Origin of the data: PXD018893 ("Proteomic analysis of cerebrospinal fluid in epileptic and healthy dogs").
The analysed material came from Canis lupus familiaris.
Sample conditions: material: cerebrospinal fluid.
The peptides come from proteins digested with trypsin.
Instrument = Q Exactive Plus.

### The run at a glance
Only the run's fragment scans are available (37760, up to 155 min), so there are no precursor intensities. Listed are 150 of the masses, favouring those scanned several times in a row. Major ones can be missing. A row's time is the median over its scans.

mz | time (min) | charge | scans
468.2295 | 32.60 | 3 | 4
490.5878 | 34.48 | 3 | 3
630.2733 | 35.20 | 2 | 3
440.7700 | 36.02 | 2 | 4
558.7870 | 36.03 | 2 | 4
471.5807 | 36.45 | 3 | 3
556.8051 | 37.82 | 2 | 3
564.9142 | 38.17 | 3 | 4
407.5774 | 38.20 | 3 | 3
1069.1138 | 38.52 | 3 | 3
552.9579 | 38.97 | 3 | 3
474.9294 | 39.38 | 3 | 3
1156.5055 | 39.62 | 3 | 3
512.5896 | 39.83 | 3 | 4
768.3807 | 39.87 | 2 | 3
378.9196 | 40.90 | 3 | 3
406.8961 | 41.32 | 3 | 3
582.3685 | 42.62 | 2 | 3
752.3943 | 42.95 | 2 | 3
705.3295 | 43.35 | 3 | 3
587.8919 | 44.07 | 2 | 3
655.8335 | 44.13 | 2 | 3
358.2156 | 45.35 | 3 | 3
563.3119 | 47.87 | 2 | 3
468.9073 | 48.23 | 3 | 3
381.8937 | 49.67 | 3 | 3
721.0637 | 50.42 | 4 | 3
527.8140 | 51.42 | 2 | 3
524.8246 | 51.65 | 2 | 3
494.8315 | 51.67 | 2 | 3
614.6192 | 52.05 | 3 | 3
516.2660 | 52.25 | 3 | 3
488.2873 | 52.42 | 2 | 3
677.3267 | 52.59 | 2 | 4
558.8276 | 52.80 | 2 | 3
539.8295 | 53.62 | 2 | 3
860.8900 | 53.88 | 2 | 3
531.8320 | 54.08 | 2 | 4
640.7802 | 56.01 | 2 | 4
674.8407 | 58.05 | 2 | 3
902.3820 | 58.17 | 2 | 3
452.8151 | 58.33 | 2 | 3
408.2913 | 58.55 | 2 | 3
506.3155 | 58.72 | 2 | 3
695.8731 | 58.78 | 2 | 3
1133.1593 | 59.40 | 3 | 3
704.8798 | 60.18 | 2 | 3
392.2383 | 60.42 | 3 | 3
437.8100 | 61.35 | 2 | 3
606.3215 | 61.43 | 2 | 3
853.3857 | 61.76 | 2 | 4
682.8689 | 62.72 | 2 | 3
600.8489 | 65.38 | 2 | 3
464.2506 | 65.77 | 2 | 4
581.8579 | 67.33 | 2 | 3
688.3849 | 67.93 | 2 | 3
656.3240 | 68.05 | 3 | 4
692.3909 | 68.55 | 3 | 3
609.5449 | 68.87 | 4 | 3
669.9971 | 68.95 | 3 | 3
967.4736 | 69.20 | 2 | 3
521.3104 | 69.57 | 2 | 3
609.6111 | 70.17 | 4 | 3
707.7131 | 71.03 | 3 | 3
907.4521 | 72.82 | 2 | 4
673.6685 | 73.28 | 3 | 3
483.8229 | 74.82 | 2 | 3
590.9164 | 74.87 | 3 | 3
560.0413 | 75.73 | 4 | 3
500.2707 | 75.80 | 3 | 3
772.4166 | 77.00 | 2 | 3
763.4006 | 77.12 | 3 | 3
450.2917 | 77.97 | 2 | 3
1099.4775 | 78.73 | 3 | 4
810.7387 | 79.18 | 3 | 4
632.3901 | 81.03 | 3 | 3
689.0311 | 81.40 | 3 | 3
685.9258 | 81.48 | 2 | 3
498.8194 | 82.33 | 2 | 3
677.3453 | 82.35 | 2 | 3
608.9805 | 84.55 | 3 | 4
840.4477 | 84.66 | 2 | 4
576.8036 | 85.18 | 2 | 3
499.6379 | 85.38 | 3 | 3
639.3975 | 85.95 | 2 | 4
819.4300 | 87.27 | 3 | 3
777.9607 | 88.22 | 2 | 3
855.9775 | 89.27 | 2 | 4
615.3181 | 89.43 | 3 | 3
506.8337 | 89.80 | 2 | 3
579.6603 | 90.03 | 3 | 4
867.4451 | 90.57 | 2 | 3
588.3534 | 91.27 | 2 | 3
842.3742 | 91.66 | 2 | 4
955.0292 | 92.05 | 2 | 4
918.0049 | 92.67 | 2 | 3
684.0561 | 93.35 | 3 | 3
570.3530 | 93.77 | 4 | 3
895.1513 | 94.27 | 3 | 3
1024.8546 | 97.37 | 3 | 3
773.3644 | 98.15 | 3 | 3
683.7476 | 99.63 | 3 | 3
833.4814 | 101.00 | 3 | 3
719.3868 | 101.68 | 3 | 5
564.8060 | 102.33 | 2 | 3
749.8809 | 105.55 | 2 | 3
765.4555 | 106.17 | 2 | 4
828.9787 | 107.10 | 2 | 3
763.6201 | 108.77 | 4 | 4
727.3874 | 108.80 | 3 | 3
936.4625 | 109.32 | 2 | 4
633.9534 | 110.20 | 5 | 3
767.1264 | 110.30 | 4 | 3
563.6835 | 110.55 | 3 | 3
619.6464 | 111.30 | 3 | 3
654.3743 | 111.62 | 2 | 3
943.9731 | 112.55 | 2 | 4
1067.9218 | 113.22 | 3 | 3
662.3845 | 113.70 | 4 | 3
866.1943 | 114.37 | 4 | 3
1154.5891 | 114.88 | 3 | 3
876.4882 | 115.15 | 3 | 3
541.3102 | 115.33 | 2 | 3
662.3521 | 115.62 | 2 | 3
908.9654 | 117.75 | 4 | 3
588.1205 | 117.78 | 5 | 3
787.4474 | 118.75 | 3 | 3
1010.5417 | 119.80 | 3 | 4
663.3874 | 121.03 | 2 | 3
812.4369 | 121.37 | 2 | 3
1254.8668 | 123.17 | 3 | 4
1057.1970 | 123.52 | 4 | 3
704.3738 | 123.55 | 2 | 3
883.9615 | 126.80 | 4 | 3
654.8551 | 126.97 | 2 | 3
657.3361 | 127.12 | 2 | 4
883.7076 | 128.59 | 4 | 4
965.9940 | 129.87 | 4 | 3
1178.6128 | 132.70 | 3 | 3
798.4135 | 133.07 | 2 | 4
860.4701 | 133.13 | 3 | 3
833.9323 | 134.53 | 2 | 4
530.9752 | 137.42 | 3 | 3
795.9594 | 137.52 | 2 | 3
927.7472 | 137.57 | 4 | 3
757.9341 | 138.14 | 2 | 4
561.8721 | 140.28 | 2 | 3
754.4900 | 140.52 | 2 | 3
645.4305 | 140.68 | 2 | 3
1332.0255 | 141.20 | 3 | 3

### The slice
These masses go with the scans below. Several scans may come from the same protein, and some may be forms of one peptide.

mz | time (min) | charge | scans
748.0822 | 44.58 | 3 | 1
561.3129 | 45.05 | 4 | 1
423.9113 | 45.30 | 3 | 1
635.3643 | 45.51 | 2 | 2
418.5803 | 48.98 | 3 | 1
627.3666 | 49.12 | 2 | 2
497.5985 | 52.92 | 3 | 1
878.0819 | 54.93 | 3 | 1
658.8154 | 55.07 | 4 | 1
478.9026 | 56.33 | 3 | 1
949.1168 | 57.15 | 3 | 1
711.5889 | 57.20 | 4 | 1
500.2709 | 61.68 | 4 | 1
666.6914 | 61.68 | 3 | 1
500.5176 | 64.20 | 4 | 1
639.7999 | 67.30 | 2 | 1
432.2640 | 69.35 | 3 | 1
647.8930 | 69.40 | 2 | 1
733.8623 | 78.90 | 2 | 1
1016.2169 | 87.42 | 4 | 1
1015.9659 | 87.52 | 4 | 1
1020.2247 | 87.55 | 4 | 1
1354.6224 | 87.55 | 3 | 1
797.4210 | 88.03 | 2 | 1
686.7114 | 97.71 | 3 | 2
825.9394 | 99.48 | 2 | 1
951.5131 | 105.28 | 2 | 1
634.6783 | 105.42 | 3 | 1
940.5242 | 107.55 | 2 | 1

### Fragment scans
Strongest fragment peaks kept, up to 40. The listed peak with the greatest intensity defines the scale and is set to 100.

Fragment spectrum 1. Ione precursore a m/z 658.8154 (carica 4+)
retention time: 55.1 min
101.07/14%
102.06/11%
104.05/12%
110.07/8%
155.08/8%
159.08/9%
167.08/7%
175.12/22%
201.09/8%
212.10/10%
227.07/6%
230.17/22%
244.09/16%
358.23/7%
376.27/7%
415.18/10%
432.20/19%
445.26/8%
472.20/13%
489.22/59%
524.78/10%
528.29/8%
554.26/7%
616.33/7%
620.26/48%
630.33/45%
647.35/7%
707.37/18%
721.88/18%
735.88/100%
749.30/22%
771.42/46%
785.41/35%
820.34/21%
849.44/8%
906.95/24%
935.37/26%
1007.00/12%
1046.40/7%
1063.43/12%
Marked peaks: imm. Q = 101.07, imm. E = 102.06, imm. M = 104.05, int PG = 155.08, int AS = 159.08, y1 = 175.12, int AE = 201.09, int PN = 212.10, tag ion = 230.17, int QD = 244.09, b2 = 358.23, y3-NH3 = 415.18, y3 = 432.20, b3 = 445.26, y4-NH3 = 472.20, y4 = 489.22, b9 2+ = 524.78, b4-H2O = 528.29, y5 = 620.26, b11 2+ = 630.33, b5 = 647.35, b13 2+ = 707.37, b14 2+ = 735.88, y6 = 749.30, b15 2+ = 785.41, y7 = 820.34, b16 2+ = 849.44, b17 2+ = 906.95, y8 = 935.37, b19 2+ = 1007.00, y9-NH3 = 1046.40, y9 = 1063.43
Call: (tmt)-GASTTTSGRPNPGGVQDAEMGPC(cam)R
Chance of being right: 0.99
Protein: Insulin-like growth factor-binding protein 6 (IGFBP6, A0A8P0NSQ8)

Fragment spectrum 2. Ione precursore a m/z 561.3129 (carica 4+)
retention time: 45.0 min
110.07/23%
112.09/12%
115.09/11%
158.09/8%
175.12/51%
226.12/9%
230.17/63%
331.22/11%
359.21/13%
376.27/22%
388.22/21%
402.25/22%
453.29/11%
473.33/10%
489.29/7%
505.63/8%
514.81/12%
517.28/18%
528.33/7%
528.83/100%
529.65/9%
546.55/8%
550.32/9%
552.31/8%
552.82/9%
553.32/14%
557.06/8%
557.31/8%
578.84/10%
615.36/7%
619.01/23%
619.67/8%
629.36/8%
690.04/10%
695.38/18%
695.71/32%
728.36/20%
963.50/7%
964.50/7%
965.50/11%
Marked peaks: imm. R-NH3 = 112.09, y1-NH3 = 158.09, y1 = 175.12, tag ion = 230.17, a1 = 331.22, b1 = 359.21, y3 = 388.22, b3 2+ = 402.25, b10 3+ = 505.63, b5 2+ = 514.81, b6 2+ = 550.32, precursor-NH3 4+ = 557.06, precursor-NH3 4+ 13C = 557.31, b7 2+ = 578.84, b13 3+ = 619.01, b8 2+ = 629.36, b15 3+ = 690.04, y6 = 728.36
Call: (tmt)-ESK(tmt)PQAGTTRPQDVNR
Chance of being right: 0.99
Protein: Insulin-like growth factor-binding protein 6 (IGFBP6, A0A8P0NSQ8)

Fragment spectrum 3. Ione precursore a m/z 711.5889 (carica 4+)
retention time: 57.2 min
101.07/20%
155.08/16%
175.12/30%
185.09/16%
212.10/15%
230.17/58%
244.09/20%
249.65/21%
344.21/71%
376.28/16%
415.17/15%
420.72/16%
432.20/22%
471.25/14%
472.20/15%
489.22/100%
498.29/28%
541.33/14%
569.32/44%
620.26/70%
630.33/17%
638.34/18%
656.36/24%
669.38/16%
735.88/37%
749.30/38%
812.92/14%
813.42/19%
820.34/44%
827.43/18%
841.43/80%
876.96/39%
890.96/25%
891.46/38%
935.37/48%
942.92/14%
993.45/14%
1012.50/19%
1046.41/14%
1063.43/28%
Relative to scan 1, the neutral mass is about 211.09 Da heavier. The peaks in common include scan 1's y1, y3, y4, y5, y6, y7, y8 and y9. Moved by the same mass, divided by the ion's charge: scan 1's b2 to 569.32 (b4 here), b3 to 656.36 (b5 here), b9 2+ to 630.33 (b11 2+ here), b11 2+ to 735.88 (b13 2+ here), b13 2+ to 812.92 (b15 2+ here).
Marked peaks: imm. Q = 101.07, int PG = 155.08, y1 = 175.12, int PN = 212.10, tag ion = 230.17, int QD = 244.09, b1 = 344.21, y3-NH3 = 415.17, y3 = 432.20, y4-NH3 = 472.20, y4 = 489.22, b3 = 498.29, a4 = 541.33, b4 = 569.32, y5 = 620.26, b11 2+ = 630.33, b5-H2O = 638.34, b5 = 656.36, b13 2+ = 735.88, y6 = 749.30, b15 2+ = 812.92, b15 2+ 13C = 813.42, y7 = 820.34, b16 2+ = 841.43, b17 2+ = 890.96, b17 2+ 13C = 891.46, y8 = 935.37, y18 2+ = 942.92, y19 2+ = 993.45, b19 2+ = 1012.50, y9-NH3 = 1046.41, y9 = 1063.43
Call: (tmt)-NPGASTTTSGRPNPGGVQDAEMGPC(cam)R
Chance of being right: 0.99
Protein: Insulin-like growth factor-binding protein 6 (IGFBP6, A0A8P0NSQ8)

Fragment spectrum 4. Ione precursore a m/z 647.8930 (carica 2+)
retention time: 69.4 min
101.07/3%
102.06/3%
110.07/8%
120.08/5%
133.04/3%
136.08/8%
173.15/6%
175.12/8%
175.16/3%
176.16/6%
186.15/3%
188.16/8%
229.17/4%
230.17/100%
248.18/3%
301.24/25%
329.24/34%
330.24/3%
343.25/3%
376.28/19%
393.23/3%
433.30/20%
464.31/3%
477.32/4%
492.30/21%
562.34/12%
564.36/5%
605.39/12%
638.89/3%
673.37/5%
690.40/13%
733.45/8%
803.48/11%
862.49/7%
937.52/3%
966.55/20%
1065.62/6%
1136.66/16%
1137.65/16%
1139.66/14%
Marked peaks: imm. Q = 101.07, imm. E = 102.06, imm. Y = 136.08, tag ion = 230.17, a1 = 301.24, b1 = 329.24, y1 = 376.28, y2 = 433.30, a2 = 464.31, b2 = 492.30, y3 = 562.34, b3 = 605.39, precursor-H2O 2+ = 638.89, y4-NH3 = 673.37, y4 = 690.40, b4 = 733.45, y5 = 803.48, b5 = 862.49, y6 = 966.55
Call: (tmt)-VYLQEGK(tmt)
Chance of being right: 0.99
Protein: Phosphatidylethanolamine binding protein 4 (A0A8C0THS2)

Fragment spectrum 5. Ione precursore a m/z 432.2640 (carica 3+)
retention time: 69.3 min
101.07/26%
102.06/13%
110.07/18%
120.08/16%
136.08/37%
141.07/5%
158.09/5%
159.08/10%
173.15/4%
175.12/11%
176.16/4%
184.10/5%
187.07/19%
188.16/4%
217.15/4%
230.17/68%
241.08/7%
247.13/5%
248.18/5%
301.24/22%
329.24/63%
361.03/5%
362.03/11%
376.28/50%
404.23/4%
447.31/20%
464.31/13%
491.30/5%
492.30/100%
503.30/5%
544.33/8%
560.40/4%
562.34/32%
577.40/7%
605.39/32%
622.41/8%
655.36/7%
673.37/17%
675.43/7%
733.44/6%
Same neutral mass as scan 4, at another charge and at about the same time. Recurring here: scan 4's b1, b2, b3, b4, y1 and y3.
Marked peaks: imm. Q = 101.07, imm. E = 102.06, imm. Y = 136.08, int EG-CO = 159.08, int EG = 187.07, y2 2+ = 217.15, tag ion = 230.17, a1 = 301.24, b1 = 329.24, y1 = 376.28, a2 = 464.31, b2 = 492.30, y3-H2O = 544.33, y3 = 562.34, a3 = 577.40, b3 = 605.39, y4-NH3 = 673.37, b4 = 733.44
Call: (tmt)-VYLQEGK(tmt)
Chance of being right: 0.99
Protein: Phosphatidylethanolamine binding protein 4 (A0A8C0THS2)

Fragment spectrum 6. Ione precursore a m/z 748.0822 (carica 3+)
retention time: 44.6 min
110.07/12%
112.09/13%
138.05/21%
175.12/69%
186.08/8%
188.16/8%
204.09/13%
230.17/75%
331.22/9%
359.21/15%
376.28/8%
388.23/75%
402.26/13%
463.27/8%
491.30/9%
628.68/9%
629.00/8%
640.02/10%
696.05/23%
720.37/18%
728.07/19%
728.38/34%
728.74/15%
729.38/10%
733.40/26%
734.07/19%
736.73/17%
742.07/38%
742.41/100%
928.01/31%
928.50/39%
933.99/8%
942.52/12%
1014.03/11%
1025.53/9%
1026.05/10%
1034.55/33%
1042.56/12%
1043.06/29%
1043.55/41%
The same neutral mass as scan 2, at another charge and at about the same time. The peaks in common include that scan's b1, b3 2+, y1 and y3.
Marked peaks: imm. R-NH3 = 112.09, y1 = 175.12, tag ion = 230.17, a1 = 331.22, b1 = 359.21, y3 = 388.23, b3 2+ = 402.26, y15 3+ = 628.68, y13 2+ = 720.37, precursor-H2O 3+ = 742.07, precursor-NH3 3+ = 742.41, b13 2+ = 928.01, b13 2+ 13C = 928.50, y15 2+ = 942.52, b15-NH3 2+ = 1026.05
Call: (tmt)-ESK(tmt)PQAGTTRPQDVNR
Chance of being right: 0.90
Protein: Insulin-like growth factor-binding protein 6 (IGFBP6, A0A8P0NSQ8)

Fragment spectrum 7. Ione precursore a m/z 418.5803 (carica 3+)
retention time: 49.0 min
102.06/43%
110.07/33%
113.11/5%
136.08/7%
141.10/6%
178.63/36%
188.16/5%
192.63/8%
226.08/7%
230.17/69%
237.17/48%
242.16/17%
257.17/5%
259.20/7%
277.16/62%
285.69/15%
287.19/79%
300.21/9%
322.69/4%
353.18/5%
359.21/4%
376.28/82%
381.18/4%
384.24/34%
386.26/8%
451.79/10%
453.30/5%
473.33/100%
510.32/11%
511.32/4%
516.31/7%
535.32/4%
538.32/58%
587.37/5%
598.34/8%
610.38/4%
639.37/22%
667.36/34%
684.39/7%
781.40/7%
Marked peaks: imm. E = 102.06, tag ion = 230.17, y2 2+ = 237.17, a1 = 259.20, b1 = 287.19, y1 = 376.28, int PPGE = 381.18, b2 = 384.24, a3 = 453.30, y2 = 473.33, a4 = 510.32, b4 = 538.32, y3 = 587.37, a5 = 639.37, b5 = 667.36, b6 = 781.40
Call: (tmt)-GPPGENPK(tmt)
Chance of being right: 0.99
Protein: Insulin-like growth factor-binding protein 6 (IGFBP6, A0A8P0NSQ8)

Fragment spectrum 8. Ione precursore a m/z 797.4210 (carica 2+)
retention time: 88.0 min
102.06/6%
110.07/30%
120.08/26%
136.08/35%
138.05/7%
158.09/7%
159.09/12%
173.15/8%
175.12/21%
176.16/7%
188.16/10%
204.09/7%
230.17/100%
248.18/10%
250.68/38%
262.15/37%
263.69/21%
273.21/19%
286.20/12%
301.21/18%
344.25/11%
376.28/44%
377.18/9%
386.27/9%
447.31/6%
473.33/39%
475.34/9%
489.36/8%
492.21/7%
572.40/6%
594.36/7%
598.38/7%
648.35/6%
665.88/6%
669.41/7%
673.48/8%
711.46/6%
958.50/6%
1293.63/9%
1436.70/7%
Marked peaks: imm. Y = 136.08, y1-NH3 = 158.09, y1 = 175.12, tag ion = 230.17, y2 = 262.15, a1 = 273.21, b1 = 301.21, y3 = 377.18, y4 = 492.21, b4 = 598.38, b5 = 711.46, y11 = 1293.63
Call: (tmt)-APSLLIYDDDSR
Chance of being right: 0.95
Protein: Ig-like domain-containing protein (A0A8C0NZY0)

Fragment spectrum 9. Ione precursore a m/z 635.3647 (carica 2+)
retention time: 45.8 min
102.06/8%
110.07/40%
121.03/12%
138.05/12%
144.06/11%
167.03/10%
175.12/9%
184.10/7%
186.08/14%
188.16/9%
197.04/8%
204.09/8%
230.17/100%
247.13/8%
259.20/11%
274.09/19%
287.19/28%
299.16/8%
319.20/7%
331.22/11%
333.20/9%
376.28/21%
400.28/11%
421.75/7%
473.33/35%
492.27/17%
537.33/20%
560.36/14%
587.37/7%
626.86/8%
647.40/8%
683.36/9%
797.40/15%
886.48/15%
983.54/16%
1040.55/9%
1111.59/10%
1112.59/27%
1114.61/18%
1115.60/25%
Relative to scan 7, the neutral mass is about 16.00 Da heavier. Shared peaks include that scan's b1, y1, y2 and y3. Moved by the same mass: scan 7's b5 to 683.36, b6 to 797.40.
Marked peaks: imm. E = 102.06, tag ion = 230.17, a1 = 259.20, b1 = 287.19, y1 = 376.28, y2 = 473.33, y7 2+ = 492.27, y3 = 587.37, precursor-NH3 2+ = 626.86, b5 = 683.36, b6 = 797.40, y6 = 886.48, y7 = 983.54
Call: (tmt)-GPP(ox)GENPK(tmt)
Chance of being right: 0.70
Competing matches: something else, 0.30
Protein: Insulin-like growth factor-binding protein 6 (IGFBP6, A0A8P0NSQ8), if the peptide is right

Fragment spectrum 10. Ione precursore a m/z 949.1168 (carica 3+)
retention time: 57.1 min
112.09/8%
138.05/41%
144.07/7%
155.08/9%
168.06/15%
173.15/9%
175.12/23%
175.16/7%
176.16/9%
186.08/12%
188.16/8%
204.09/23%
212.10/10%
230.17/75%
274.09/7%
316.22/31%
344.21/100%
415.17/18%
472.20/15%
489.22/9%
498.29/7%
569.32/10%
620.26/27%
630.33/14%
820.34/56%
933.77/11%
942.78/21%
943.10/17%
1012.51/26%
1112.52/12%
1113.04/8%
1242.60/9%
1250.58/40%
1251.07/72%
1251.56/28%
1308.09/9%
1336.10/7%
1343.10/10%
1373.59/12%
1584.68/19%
Marked peaks: imm. R-NH3 = 112.09, int PG = 155.08, y1 = 175.12, int PN = 212.10, tag ion = 230.17, a1 = 316.22, b1 = 344.21, y3-NH3 = 415.17, y4-NH3 = 472.20, y4 = 489.22, b3 = 498.29, b4 = 569.32, y5 = 620.26, b11 2+ = 630.33, y7 = 820.34, precursor-NH3 3+ = 942.78, b19 2+ = 1012.51, y25 2+ = 1250.58, y13 = 1373.59, y15 = 1584.68
Call: (tmt)-NPGASTTTSGRPNPGGVQDAEMGPC(cam)R via the M+2 peak
Chance of being right: 0.90
Protein: Insulin-like growth factor-binding protein 6 (IGFBP6, A0A8P0NSQ8)

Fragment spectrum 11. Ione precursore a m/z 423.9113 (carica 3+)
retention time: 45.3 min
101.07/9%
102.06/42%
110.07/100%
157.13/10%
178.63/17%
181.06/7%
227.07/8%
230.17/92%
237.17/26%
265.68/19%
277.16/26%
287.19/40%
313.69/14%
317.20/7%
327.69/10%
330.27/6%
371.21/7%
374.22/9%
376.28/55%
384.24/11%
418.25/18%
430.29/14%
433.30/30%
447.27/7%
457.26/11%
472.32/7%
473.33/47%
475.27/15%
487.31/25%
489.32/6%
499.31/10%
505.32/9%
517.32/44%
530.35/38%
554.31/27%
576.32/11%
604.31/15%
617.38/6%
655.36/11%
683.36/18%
Against scan 7, this peptide measures about 15.99 Da heavier. Shared peaks include scan 7's b1, b2, y1, y2 and y2 2+. Shifted by that mass: that scan's b4 to 554.31, b5 to 683.36.
Marked peaks: imm. E = 102.06, tag ion = 230.17, y2 2+ = 237.17, b1 = 287.19, y1 = 376.28, b2 = 384.24, y2 = 473.33, b4 = 554.31, a5 = 655.36, b5 = 683.36
Call: (tmt)-GPP(ox)GENPK(tmt)
Chance of being right: 0.75
Competing matches: something else, 0.25
Protein: Insulin-like growth factor-binding protein 6 (IGFBP6, A0A8P0NSQ8), if the peptide is right

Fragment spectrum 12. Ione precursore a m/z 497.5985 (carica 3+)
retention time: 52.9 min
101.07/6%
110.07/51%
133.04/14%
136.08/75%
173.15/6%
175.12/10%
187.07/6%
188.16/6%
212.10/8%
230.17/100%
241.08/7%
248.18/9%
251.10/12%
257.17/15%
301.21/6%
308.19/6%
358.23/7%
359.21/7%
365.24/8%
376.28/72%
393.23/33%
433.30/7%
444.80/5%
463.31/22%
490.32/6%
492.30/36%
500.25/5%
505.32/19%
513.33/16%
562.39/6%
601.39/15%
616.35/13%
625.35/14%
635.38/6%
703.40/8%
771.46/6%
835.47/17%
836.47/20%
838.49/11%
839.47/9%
Marked peaks: imm. H = 110.07, imm. C(cam) = 133.04, imm. Y = 136.08, int PN = 212.10, tag ion = 230.17, y2 2+ = 257.17, a1 = 365.24, y1 = 376.28, b1 = 393.23, b2 = 492.30, y6 2+ = 500.25, y2 = 513.33, b4 = 703.40
Call: (tmt)-YVPNC(cam)DHK(tmt)
Chance of being right: 0.98
Protein: Insulin-like growth factor-binding protein 6 (IGFBP6, A0A8P0NSQ8)

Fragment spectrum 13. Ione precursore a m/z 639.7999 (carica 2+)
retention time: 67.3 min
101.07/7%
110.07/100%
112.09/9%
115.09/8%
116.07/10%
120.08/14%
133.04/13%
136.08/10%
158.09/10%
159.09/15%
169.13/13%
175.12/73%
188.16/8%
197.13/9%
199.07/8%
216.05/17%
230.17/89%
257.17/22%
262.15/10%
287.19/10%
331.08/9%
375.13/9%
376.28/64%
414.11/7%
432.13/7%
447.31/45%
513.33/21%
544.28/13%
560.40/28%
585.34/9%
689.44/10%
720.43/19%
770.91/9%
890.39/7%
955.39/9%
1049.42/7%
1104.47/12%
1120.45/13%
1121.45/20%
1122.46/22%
Marked peaks: imm. R-NH3 = 112.09, imm. C(cam) = 133.04, y1-NH3 = 158.09, imm. W = 159.09, y1 = 175.12, tag ion = 230.17, b1 = 287.19, b3 = 544.28, b5 = 890.39
Call: (tmt)-GPC(cam)WC(cam)VDR
Chance of being right: 0.95
Protein: Insulin-like growth factor-binding protein 6 (IGFBP6, A0A8P0NSQ8)

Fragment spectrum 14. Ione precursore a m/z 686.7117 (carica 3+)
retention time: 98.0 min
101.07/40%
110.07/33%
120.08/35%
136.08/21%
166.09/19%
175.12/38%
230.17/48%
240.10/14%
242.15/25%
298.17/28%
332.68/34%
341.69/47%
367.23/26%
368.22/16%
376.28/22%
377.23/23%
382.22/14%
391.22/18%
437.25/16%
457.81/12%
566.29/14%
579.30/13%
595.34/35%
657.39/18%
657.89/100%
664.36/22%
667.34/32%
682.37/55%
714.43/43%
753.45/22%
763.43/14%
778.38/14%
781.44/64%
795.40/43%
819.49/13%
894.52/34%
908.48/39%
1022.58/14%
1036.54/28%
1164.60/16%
Marked peaks: imm. Q = 101.07, imm. H = 110.07, imm. Y = 136.08, y1 = 175.12, tag ion = 230.17, int LQ = 242.15, b3 2+ = 298.17, b4-H2O 2+ = 332.68, b4 2+ = 341.69, b1 = 367.23, b5-H2O 2+ = 382.22, b5 2+ = 391.22, y3 = 437.25, y4 = 566.29, b3 = 595.34, b4-H2O = 664.36, y5 = 667.34, b4 = 682.37, a5 = 753.45, b5-H2O = 763.43, y6-NH3 = 778.38, b5 = 781.44, y6 = 795.40, b6 = 894.52, y7 = 908.48, b7 = 1022.58, y8 = 1036.54, y9 = 1164.60
Call: (tmt)-HLDSVLQQLQTEVYR
Chance of being right: 0.99
Protein: Insulin-like growth factor-binding protein 6 (IGFBP6, A0A8P0NSQ8)

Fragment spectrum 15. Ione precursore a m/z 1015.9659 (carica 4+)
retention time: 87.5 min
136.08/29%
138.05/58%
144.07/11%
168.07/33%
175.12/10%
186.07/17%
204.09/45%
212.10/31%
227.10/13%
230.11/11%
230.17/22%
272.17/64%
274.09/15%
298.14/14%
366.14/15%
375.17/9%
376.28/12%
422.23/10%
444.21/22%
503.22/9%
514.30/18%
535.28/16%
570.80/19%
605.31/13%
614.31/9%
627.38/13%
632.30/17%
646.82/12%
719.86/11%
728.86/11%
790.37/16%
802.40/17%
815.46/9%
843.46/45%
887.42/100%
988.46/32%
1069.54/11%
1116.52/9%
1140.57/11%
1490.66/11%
Marked peaks: imm. Y = 136.08, y1 = 175.12, int PN = 212.10, int EP = 227.10, int TQ = 230.11, tag ion = 230.17, y2 = 272.17, int PEA = 298.14, int PNY = 375.17, b5 2+ = 422.23, y9 2+ = 444.21, int PNYQ = 503.22, b2 = 514.30, b7 2+ = 535.28, b8 2+ = 570.80, b9-H2O 2+ = 605.31, b9 2+ = 614.31, b3 = 627.38, y6 = 632.30, b11-H2O 2+ = 719.86, b11 2+ = 728.86, y8 = 790.37, b12 2+ = 802.40, a5 = 815.46, b5 = 843.46, y9 = 887.42, y10 = 988.46, b7 = 1069.54, y11 = 1116.52, y14 = 1490.66
Call: (tmt)-FHLSEPEASTQFMTQNYQDSPNYQTPGTGSSEPR
Chance of being right: 0.90
Protein: Phosphatidylethanolamine binding protein 4 (A0A8C0THS2)

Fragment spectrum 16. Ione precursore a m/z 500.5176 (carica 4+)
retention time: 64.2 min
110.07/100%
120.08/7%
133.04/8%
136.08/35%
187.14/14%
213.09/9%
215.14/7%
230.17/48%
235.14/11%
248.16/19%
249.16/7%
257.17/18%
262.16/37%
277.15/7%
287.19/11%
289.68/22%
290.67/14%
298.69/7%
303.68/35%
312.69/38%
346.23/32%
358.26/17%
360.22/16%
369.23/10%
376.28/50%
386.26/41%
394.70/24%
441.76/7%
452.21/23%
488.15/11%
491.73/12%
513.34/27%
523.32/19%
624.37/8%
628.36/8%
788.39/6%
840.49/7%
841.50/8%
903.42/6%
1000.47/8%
Relative to scan 12, the neutral mass is about 508.27 Da heavier. Shared peaks include that scan's y1, y2 and y2 2+.
Marked peaks: imm. H = 110.07, imm. C(cam) = 133.04, imm. Y = 136.08, int TL-CO = 187.14, int PN(deam) = 213.09, int TL = 215.14, tag ion = 230.17, int LY-CO = 249.16, y2 2+ = 257.17, b3 2+ = 262.16, int LY = 277.15, b1 = 287.19, b4-H2O 2+ = 303.68, b4 2+ = 312.69, a2 = 358.26, b5-H2O 2+ = 360.22, b5 2+ = 369.23, y1 = 376.28, b2 = 386.26, y4 2+ = 394.70, b6-H2O 2+ = 441.76, y5 2+ = 452.21, int PN(deam)C(cam)D = 488.15, y6-H2O 2+ = 491.73, y2 = 513.34, b3 = 523.32, b4 = 624.37, y3 = 628.36, y4 = 788.39, y5 = 903.42, y6 = 1000.47
Call: (tmt)-GVHTLYVPN(deam)C(cam)DHK(tmt)
Chance of being right: 0.99
Protein: Insulin-like growth factor-binding protein 6 (IGFBP6, A0A8P0NSQ8)

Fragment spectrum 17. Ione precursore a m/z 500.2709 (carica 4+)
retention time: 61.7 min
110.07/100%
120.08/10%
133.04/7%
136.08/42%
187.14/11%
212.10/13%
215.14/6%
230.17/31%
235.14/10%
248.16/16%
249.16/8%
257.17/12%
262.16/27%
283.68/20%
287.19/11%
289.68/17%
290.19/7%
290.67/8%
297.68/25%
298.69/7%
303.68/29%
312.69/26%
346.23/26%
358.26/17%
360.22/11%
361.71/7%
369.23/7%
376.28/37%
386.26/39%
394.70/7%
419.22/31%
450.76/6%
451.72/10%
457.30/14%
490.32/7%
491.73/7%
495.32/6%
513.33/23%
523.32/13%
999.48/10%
Against scan 16, this peptide measures about 0.99 Da lighter. Shared peaks include scan 16's b3, b3 2+, b4 2+, b5 2+, y1, y2, y2 2+ and y4 2+. Moved by the same mass, divided by the ion's charge: scan 16's y5 2+ to 451.72, y6 to 999.48.
Marked peaks: imm. H = 110.07, imm. C(cam) = 133.04, imm. Y = 136.08, int TL-CO = 187.14, int PN = 212.10, int TL = 215.14, tag ion = 230.17, y2 2+ = 257.17, b3 2+ = 262.16, b1 = 287.19, b4-H2O 2+ = 303.68, b4 2+ = 312.69, a2 = 358.26, b5-H2O 2+ = 360.22, b5 2+ = 369.23, y1 = 376.28, b2 = 386.26, y4 2+ = 394.70, b6 2+ = 450.76, y5 2+ = 451.72, y6-NH3 2+ = 491.73, a3 = 495.32, y2 = 513.33, b3 = 523.32, y6 = 999.48
Call: (tmt)-GVHTLYVPNC(cam)DHK(tmt)
Chance of being right: 0.99
Protein: Insulin-like growth factor-binding protein 6 (IGFBP6, A0A8P0NSQ8)

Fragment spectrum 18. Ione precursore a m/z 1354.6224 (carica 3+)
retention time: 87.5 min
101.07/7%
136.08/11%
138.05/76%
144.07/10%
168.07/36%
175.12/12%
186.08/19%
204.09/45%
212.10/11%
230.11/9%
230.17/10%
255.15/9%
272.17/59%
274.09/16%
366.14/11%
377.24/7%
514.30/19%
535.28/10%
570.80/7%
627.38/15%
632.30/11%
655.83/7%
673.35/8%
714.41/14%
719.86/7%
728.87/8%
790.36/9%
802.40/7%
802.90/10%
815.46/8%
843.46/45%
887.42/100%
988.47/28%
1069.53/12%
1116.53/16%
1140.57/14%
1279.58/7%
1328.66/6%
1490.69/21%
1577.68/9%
Marked peaks: imm. Q = 101.07, imm. Y = 136.08, y1 = 175.12, int PN = 212.10, int TQ = 230.11, tag ion = 230.17, y2-NH3 = 255.15, y2 = 272.17, b1 = 377.24, b2 = 514.30, b7 2+ = 535.28, b8 2+ = 570.80, b3 = 627.38, y6 = 632.30, b10-H2O 2+ = 655.83, b4 = 714.41, b11-H2O 2+ = 719.86, b11 2+ = 728.87, y8 = 790.36, b12 2+ = 802.40, b12 2+ 13C = 802.90, a5 = 815.46, b5 = 843.46, y9 = 887.42, y10 = 988.47, b7 = 1069.53, y11 = 1116.53, b8 = 1140.57, y12 = 1279.58, b10 = 1328.66, y14 = 1490.69
Call: (tmt)-FHLSEPEASTQFMTQNYQDSPNYQTPGTGSSEPR via the M+1 peak
Chance of being right: 0.95
Protein: Phosphatidylethanolamine binding protein 4 (A0A8C0THS2)

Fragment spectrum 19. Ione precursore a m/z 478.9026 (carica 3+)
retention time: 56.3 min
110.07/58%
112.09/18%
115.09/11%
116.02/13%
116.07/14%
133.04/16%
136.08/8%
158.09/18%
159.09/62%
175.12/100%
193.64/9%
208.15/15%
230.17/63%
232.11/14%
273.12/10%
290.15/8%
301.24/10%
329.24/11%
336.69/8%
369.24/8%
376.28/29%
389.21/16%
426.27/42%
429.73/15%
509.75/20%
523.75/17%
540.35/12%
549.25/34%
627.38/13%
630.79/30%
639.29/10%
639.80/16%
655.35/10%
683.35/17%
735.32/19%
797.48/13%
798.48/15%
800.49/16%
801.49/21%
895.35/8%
Marked peaks: imm. R-NH3 = 112.09, imm. C(cam) = 133.04, y1-NH3 = 158.09, imm. W = 159.09, y1 = 175.12, b1 2+ = 193.64, tag ion = 230.17, y2-NH3 = 273.12, y2 = 290.15, y3 = 389.21, b2-NH3 = 426.27, b6 2+ = 523.75, b3 = 540.35, y4 = 549.25, b8 2+ = 630.79, b4-NH3 = 683.35, y5 = 735.32, y6 = 895.35
Call: (tmt)-RGPC(cam)WC(cam)VDR
Chance of being right: 0.99
Protein: Insulin-like growth factor-binding protein 6 (IGFBP6, A0A8P0NSQ8)

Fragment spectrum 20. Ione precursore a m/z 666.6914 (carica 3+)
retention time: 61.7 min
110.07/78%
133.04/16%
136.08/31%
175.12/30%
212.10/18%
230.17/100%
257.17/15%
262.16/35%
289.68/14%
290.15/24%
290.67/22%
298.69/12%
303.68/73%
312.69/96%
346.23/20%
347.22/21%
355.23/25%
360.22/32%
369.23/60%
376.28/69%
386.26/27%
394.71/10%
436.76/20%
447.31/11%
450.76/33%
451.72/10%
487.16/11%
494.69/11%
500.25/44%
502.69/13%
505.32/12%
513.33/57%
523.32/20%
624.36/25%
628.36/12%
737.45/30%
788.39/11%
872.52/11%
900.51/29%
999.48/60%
The same neutral mass as scan 17, at another charge and at about the same time. The peaks in common include scan 17's b4 2+, b5 2+, b6 2+, y1, y2, y2 2+, y5 2+ and y6.
Marked peaks: imm. H = 110.07, imm. C(cam) = 133.04, imm. Y = 136.08, int PN = 212.10, tag ion = 230.17, y2 2+ = 257.17, b3 2+ = 262.16, b4-H2O 2+ = 303.68, b4 2+ = 312.69, b5-H2O 2+ = 360.22, b5 2+ = 369.23, y1 = 376.28, b2 = 386.26, b6 2+ = 450.76, y5 2+ = 451.72, int PNC(cam)D = 487.16, y6 2+ = 500.25, y2 = 513.33, b3 = 523.32, b4 = 624.36, y3 = 628.36, b5 = 737.45, y4 = 788.39, a6 = 872.52, b6 = 900.51, y6 = 999.48
Call: (tmt)-GVHTLYVPNC(cam)DHK(tmt)
Chance of being right: 0.99
Protein: Insulin-like growth factor-binding protein 6 (IGFBP6, A0A8P0NSQ8)

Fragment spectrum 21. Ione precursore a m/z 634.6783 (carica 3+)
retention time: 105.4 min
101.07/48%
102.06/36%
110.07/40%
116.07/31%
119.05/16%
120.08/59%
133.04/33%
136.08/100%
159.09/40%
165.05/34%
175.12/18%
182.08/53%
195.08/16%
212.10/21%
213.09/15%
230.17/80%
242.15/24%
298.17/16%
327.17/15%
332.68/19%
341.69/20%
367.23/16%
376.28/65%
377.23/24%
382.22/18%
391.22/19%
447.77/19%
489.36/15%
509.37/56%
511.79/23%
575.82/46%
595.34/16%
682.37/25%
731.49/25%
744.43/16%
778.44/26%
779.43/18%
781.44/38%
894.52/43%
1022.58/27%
Compared with scan 14, this peptide measures about 156.10 Da lighter. The peaks in common include scan 14's b3, b3 2+, b4, b4 2+, b5, b5 2+, b6 and b7.
Marked peaks: imm. Q = 101.07, imm. E = 102.06, imm. H = 110.07, imm. Y = 136.08, y1 = 182.08, tag ion = 230.17, int LQ = 242.15, b3 2+ = 298.17, b4-H2O 2+ = 332.68, b4 2+ = 341.69, b1 = 367.23, b5-H2O 2+ = 382.22, b5 2+ = 391.22, b6 2+ = 447.77, b7 2+ = 511.79, b8 2+ = 575.82, b3 = 595.34, b4 = 682.37, b5 = 781.44, b6 = 894.52, b7 = 1022.58
Call: (tmt)-HLDSVLQQLQTEVY
Chance of being right: 0.99
Protein: Insulin-like growth factor-binding protein 6 (IGFBP6, A0A8P0NSQ8)

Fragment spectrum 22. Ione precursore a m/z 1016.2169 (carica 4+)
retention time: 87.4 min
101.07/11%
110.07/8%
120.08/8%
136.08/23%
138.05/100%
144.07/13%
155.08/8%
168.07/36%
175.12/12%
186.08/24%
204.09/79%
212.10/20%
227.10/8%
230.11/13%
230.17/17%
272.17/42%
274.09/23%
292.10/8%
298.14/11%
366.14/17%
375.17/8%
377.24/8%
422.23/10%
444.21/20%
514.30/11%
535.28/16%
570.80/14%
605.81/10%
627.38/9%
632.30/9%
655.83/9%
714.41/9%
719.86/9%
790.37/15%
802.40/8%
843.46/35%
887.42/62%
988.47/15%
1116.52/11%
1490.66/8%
Marked peaks: imm. Q = 101.07, imm. H = 110.07, imm. F = 120.08, imm. Y = 136.08, int PG = 155.08, y1 = 175.12, int PN = 212.10, int EP = 227.10, int TQ = 230.11, tag ion = 230.17, y2 = 272.17, int PEA = 298.14, int PNY = 375.17, b1 = 377.24, b5 2+ = 422.23, y9 2+ = 444.21, b2 = 514.30, b7 2+ = 535.28, b8 2+ = 570.80, b3 = 627.38, y6 = 632.30, b10-H2O 2+ = 655.83, b4 = 714.41, b11-H2O 2+ = 719.86, y8 = 790.37, b12 2+ = 802.40, b5 = 843.46, y9 = 887.42, y10 = 988.47, y11 = 1116.52, y14 = 1490.66
Call: (tmt)-FHLSEPEASTQFMTQNYQDSPNYQTPGTGSSEPR via the M+1 peak
Chance of being right: 0.80
Competing matches: something else, 0.20
Protein: Phosphatidylethanolamine binding protein 4 (A0A8C0THS2), if the peptide is right

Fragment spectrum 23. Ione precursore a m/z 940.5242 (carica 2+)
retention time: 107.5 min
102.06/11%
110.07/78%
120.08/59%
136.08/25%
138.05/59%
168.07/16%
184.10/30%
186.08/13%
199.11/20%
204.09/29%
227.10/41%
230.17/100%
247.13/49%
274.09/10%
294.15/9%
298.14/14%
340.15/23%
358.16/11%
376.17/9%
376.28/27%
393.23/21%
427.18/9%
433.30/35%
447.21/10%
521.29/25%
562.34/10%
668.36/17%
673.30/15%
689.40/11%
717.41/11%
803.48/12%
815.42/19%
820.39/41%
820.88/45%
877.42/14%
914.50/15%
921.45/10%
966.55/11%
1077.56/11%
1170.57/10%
Compared with scan 4, the neutral mass is about 585.26 Da heavier. Recurring here: scan 4's y1, y2, y3, y5 and y6. Shifted by that mass: scan 4's b1 to 914.50 (b5 here), b2 to 1077.56 (b6 here).
Marked peaks: imm. E = 102.06, imm. F = 120.08, imm. Y = 136.08, tag ion = 230.17, y1 = 376.28, b1 = 393.23, y2 = 433.30, b2 = 521.29, y3 = 562.34, b3 = 668.36, y5 = 803.48, b4 = 815.42, b5 = 914.50, y6 = 966.55, b6 = 1077.56
Call: (tmt)-YQFFVYLQEGK(tmt)
Chance of being right: 0.99
Protein: Phosphatidylethanolamine binding protein 4 (A0A8C0THS2)

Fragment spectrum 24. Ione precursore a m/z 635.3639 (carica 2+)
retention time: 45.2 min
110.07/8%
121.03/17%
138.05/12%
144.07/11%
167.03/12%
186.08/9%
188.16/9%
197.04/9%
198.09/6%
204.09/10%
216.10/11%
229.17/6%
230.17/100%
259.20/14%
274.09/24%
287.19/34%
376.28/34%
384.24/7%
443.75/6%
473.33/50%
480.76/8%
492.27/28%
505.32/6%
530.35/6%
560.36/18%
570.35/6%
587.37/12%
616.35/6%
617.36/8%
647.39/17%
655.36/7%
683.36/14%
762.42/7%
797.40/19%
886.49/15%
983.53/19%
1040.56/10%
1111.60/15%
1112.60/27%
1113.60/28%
Relative to scan 7, the neutral mass is about 15.99 Da heavier. Shared peaks include scan 7's b1, b2, y1, y2 and y3. Shifted by that mass: that scan's b5 to 683.36, b6 to 797.40.
Marked peaks: tag ion = 230.17, a1 = 259.20, b1 = 287.19, y1 = 376.28, b2 = 384.24, y6 2+ = 443.75, y2 = 473.33, y7 2+ = 492.27, y3-NH3 = 570.35, y3 = 587.37, a5 = 655.36, b5 = 683.36, b6 = 797.40, y6 = 886.49, y7 = 983.53
Call: (tmt)-GPP(ox)GENPK(tmt)
Chance of being right: 0.70
Competing matches: something else, 0.30
Protein: Insulin-like growth factor-binding protein 6 (IGFBP6, A0A8P0NSQ8), if the peptide is right

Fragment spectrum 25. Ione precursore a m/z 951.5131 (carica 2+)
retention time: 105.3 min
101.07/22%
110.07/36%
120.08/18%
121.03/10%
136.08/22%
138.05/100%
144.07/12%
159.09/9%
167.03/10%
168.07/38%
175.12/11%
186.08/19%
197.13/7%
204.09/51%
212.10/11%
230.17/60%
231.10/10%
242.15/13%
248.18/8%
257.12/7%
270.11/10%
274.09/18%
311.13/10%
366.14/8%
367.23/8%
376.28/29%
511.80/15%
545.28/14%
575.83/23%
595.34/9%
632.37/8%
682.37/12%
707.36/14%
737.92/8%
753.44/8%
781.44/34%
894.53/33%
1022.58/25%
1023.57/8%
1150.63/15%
Same neutral mass as scan 21, in a different charge state and at about the same time. Recurring here: scan 21's b1, b3, b4, b5, b6, b7, b7 2+ and b8 2+.
Marked peaks: imm. Q = 101.07, imm. H = 110.07, imm. Y = 136.08, tag ion = 230.17, b1 = 367.23, b7 2+ = 511.80, b8 2+ = 575.83, b3 = 595.34, b9 2+ = 632.37, b4 = 682.37, b11-H2O 2+ = 737.92, a5 = 753.44, b5 = 781.44, b6 = 894.53, b7 = 1022.58, b8 = 1150.63
Call: (tmt)-HLDSVLQQLQTEVY
Chance of being right: 0.99
Protein: Insulin-like growth factor-binding protein 6 (IGFBP6, A0A8P0NSQ8)

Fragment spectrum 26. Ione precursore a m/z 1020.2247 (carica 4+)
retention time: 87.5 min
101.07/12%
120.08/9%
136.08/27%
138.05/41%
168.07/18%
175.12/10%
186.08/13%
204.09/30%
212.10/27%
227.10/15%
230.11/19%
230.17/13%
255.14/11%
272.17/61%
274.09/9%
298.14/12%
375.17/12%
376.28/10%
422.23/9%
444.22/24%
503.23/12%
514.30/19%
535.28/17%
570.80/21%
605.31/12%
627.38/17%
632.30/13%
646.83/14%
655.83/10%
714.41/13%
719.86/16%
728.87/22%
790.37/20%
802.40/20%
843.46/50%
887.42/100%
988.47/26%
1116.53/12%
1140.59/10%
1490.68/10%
Marked peaks: imm. Q = 101.07, imm. F = 120.08, imm. Y = 136.08, y1 = 175.12, int PN = 212.10, int EP = 227.10, int TQ = 230.11, tag ion = 230.17, y2-NH3 = 255.14, y2 = 272.17, int PEA = 298.14, int PNY = 375.17, b5 2+ = 422.23, y9 2+ = 444.22, int PNYQ = 503.23, b2 = 514.30, b7 2+ = 535.28, b8 2+ = 570.80, b9-H2O 2+ = 605.31, b3 = 627.38, y6 = 632.30, b10-H2O 2+ = 655.83, b4 = 714.41, b11-H2O 2+ = 719.86, b11 2+ = 728.87, y8 = 790.37, b12 2+ = 802.40, b5 = 843.46, y9 = 887.42, y10 = 988.47, y11 = 1116.53, b8 = 1140.59, y14 = 1490.68
Call: (tmt)-FHLSEPEASTQFM(ox)TQNYQDSPNYQTPGTGSSEPR via the M+1 peak
Chance of being right: 0.80
Competing matches: (tmt)-FHLSEPEASTQFM(ox)TQN(deam)YQDSPNYQTPGTGSSEPR, 0.05; something else, 0.15
Either deamidation, or the instrument picked a heavier isotope.
Protein: Phosphatidylethanolamine binding protein 4 (A0A8C0THS2)

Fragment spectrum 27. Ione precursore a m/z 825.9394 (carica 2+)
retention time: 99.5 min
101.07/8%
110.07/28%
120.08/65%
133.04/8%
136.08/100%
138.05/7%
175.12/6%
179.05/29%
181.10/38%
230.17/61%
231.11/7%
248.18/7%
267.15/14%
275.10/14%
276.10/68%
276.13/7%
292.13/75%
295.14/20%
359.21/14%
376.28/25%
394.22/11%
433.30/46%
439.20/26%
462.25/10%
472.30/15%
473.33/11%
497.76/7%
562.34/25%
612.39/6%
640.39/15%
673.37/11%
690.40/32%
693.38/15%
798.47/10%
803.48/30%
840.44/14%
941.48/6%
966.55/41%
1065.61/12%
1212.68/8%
Compared with scan 23, the neutral mass is about 229.17 Da lighter. The peaks in common include that scan's y1, y2, y3, y5 and y6. Shifted by that mass: that scan's b2 to 292.13, b3 to 439.20.
Marked peaks: imm. Q = 101.07, imm. F = 120.08, imm. Y = 136.08, tag ion = 230.17, int FF-CO = 267.15, b2-NH3 = 275.10, int QF = 276.13, b2 = 292.13, int FF = 295.14, y1 = 376.28, int FFV = 394.22, y2 = 433.30, b3 = 439.20, y3 = 562.34, y4-NH3 = 673.37, y4 = 690.40, y5 = 803.48, y6 = 966.55, y7 = 1065.61, y8 = 1212.68
Call: YQFFVYLQEGK(tmt)
Chance of being right: 0.99
Protein: Phosphatidylethanolamine binding protein 4 (A0A8C0THS2)

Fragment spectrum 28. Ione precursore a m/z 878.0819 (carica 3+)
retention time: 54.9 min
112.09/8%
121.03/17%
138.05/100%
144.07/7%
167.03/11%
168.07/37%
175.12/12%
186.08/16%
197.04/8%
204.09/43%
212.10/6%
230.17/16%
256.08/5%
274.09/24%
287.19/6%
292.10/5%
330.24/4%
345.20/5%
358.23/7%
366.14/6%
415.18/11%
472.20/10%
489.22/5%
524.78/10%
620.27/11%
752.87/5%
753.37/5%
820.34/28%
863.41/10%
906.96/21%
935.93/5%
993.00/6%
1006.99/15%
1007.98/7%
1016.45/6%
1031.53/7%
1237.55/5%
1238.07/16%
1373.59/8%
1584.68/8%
The same neutral mass as scan 1, at another charge and at about the same time. Shared peaks include that scan's b2, b9 2+, b17 2+, b19 2+, y1, y4, y5 and y7.
Marked peaks: imm. R-NH3 = 112.09, y1 = 175.12, int PGG = 212.10, tag ion = 230.17, b1 = 287.19, a2 = 330.24, b2 = 358.23, y3-NH3 = 415.18, y4-NH3 = 472.20, y4 = 489.22, b9 2+ = 524.78, y5 = 620.27, y7 = 820.34, b17 2+ = 906.96, b19 2+ = 1006.99, b9-NH3 = 1031.53, y13 = 1373.59, y15 = 1584.68
Call: (tmt)-GASTTTSGRPNPGGVQDAEMGPC(cam)R
Chance of being right: 0.90
Protein: Insulin-like growth factor-binding protein 6 (IGFBP6, A0A8P0NSQ8)

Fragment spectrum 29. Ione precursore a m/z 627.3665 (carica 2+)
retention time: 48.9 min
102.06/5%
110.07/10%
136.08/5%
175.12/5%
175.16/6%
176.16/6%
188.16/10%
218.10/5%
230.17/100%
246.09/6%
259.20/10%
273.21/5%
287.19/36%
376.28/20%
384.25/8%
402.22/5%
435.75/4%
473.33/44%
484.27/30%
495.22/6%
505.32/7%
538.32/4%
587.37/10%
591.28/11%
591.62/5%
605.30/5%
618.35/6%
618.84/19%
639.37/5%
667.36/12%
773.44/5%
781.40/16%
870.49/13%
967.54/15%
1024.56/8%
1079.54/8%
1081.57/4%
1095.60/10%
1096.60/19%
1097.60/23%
Same neutral mass as scan 7, in a different charge state and at about the same time. Shared peaks include that scan's b1, b2, b4, b5, b6, y1, y2 and y3.
Marked peaks: imm. E = 102.06, tag ion = 230.17, a1 = 259.20, b1 = 287.19, y1 = 376.28, b2 = 384.25, y6 2+ = 435.75, y2 = 473.33, y7 2+ = 484.27, int PPGEN = 495.22, b4 = 538.32, y3 = 587.37, a5 = 639.37, b5 = 667.36, y5 = 773.44, b6 = 781.40, y6 = 870.49, y7 = 967.54
Call: (tmt)-GPPGENPK(tmt)
Chance of being right: 0.99
Protein: Insulin-like growth factor-binding protein 6 (IGFBP6, A0A8P0NSQ8)

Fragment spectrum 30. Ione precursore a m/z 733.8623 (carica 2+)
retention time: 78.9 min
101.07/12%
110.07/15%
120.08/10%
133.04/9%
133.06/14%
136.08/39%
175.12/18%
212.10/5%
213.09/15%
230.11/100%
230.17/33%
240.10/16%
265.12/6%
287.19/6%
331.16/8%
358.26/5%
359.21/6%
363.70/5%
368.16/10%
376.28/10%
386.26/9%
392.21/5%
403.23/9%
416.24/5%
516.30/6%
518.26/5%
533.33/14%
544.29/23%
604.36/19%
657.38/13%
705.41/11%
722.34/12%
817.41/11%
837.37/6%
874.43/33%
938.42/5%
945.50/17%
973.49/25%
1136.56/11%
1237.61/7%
Marked peaks: imm. Q = 101.07, imm. C(cam) = 133.04, y1 = 133.06, imm. Y = 136.08, y2-H2O = 212.10, y2-NH3 = 213.09, y2 = 230.11, tag ion = 230.17, int YT = 265.12, y3 = 331.16, b1 = 359.21, a3 = 516.30, b3 = 544.29, b4 = 657.38, b5 = 817.41, b6 = 874.43, a7 = 945.50, b7 = 973.49, b8 = 1136.56, b9 = 1237.61
Call: (tmt)-EGQLC(cam)GVYTPN
Chance of being right: 0.99
Protein: Insulin-like growth factor-binding protein 6 (IGFBP6, A0A8P0NSQ8)

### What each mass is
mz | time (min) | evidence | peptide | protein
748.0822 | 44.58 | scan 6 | (tmt)-ESK(tmt)PQAGTTRPQDVNR | IGFBP6
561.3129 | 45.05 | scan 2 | (tmt)-ESK(tmt)PQAGTTRPQDVNR | IGFBP6
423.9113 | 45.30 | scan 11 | (tmt)-GPP(ox)GENPK(tmt) (uncertain) | IGFBP6, if the peptide is right
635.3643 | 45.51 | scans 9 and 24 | (tmt)-GPP(ox)GENPK(tmt) (uncertain) | IGFBP6, if the peptide is right
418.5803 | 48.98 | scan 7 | (tmt)-GPPGENPK(tmt) | IGFBP6
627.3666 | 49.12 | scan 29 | (tmt)-GPPGENPK(tmt) | IGFBP6
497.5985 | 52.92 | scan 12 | (tmt)-YVPNC(cam)DHK(tmt) | IGFBP6
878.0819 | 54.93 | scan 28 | (tmt)-GASTTTSGRPNPGGVQDAEMGPC(cam)R | IGFBP6
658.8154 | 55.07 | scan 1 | (tmt)-GASTTTSGRPNPGGVQDAEMGPC(cam)R | IGFBP6
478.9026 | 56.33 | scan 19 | (tmt)-RGPC(cam)WC(cam)VDR | IGFBP6
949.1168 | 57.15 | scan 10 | (tmt)-NPGASTTTSGRPNPGGVQDAEMGPC(cam)R via the M+2 peak | IGFBP6
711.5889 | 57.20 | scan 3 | (tmt)-NPGASTTTSGRPNPGGVQDAEMGPC(cam)R | IGFBP6
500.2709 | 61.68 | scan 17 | (tmt)-GVHTLYVPNC(cam)DHK(tmt) | IGFBP6
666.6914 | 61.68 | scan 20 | (tmt)-GVHTLYVPNC(cam)DHK(tmt) | IGFBP6
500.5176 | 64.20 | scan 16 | (tmt)-GVHTLYVPN(deam)C(cam)DHK(tmt) | IGFBP6
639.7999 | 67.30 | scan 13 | (tmt)-GPC(cam)WC(cam)VDR | IGFBP6
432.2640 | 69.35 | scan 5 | (tmt)-VYLQEGK(tmt) | Phosphatidylethanolamine binding protein 4 (A0A8C0THS2)
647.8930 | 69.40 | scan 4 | (tmt)-VYLQEGK(tmt) | Phosphatidylethanolamine binding protein 4 (A0A8C0THS2)
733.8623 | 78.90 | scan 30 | (tmt)-EGQLC(cam)GVYTPN | IGFBP6
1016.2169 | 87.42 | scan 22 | (tmt)-FHLSEPEASTQFMTQNYQDSPNYQTPGTGSSEPR via the M+1 peak (uncertain) | Phosphatidylethanolamine binding protein 4 (A0A8C0THS2), if the peptide is right
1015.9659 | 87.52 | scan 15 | (tmt)-FHLSEPEASTQFMTQNYQDSPNYQTPGTGSSEPR | Phosphatidylethanolamine binding protein 4 (A0A8C0THS2)
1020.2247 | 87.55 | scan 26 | (tmt)-FHLSEPEASTQFM(ox)TQNYQDSPNYQTPGTGSSEPR via the M+1 peak (uncertain) | Phosphatidylethanolamine binding protein 4 (A0A8C0THS2)
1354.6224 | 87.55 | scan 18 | (tmt)-FHLSEPEASTQFMTQNYQDSPNYQTPGTGSSEPR via the M+1 peak | Phosphatidylethanolamine binding protein 4 (A0A8C0THS2)
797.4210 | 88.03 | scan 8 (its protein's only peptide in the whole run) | (tmt)-APSLLIYDDDSR | Ig-like domain-containing protein (A0A8C0NZY0) (rests on one peptide)
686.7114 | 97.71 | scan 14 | (tmt)-HLDSVLQQLQTEVYR | IGFBP6
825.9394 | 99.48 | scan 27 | YQFFVYLQEGK(tmt) | Phosphatidylethanolamine binding protein 4 (A0A8C0THS2)
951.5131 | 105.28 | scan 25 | (tmt)-HLDSVLQQLQTEVY | IGFBP6
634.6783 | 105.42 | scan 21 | (tmt)-HLDSVLQQLQTEVY | IGFBP6
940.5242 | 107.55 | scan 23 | (tmt)-YQFFVYLQEGK(tmt) | Phosphatidylethanolamine binding protein 4 (A0A8C0THS2)

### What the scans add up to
- Scans 1, 2, 3, 6, 7, 10, 12, 13, 14, 16, 17, 19, 20, 21, 25, 28, 29 and 30: 11 peptides of Insulin-like growth factor-binding protein 6 (IGFBP6, A0A8P0NSQ8). These scans cover residues 66-76, 108-131, 137-162, 164-191 and 207-215 of its 303 residues. Scans 9, 11 and 24 may belong here too.
- Scans 4, 5, 15, 18, 23, 26 and 27: 3 peptides of Phosphatidylethanolamine binding protein 4 (A0A8C0THS2). These scans cover residues 273-283 and 307-340 of its 344 residues. Scan 22 may belong here too.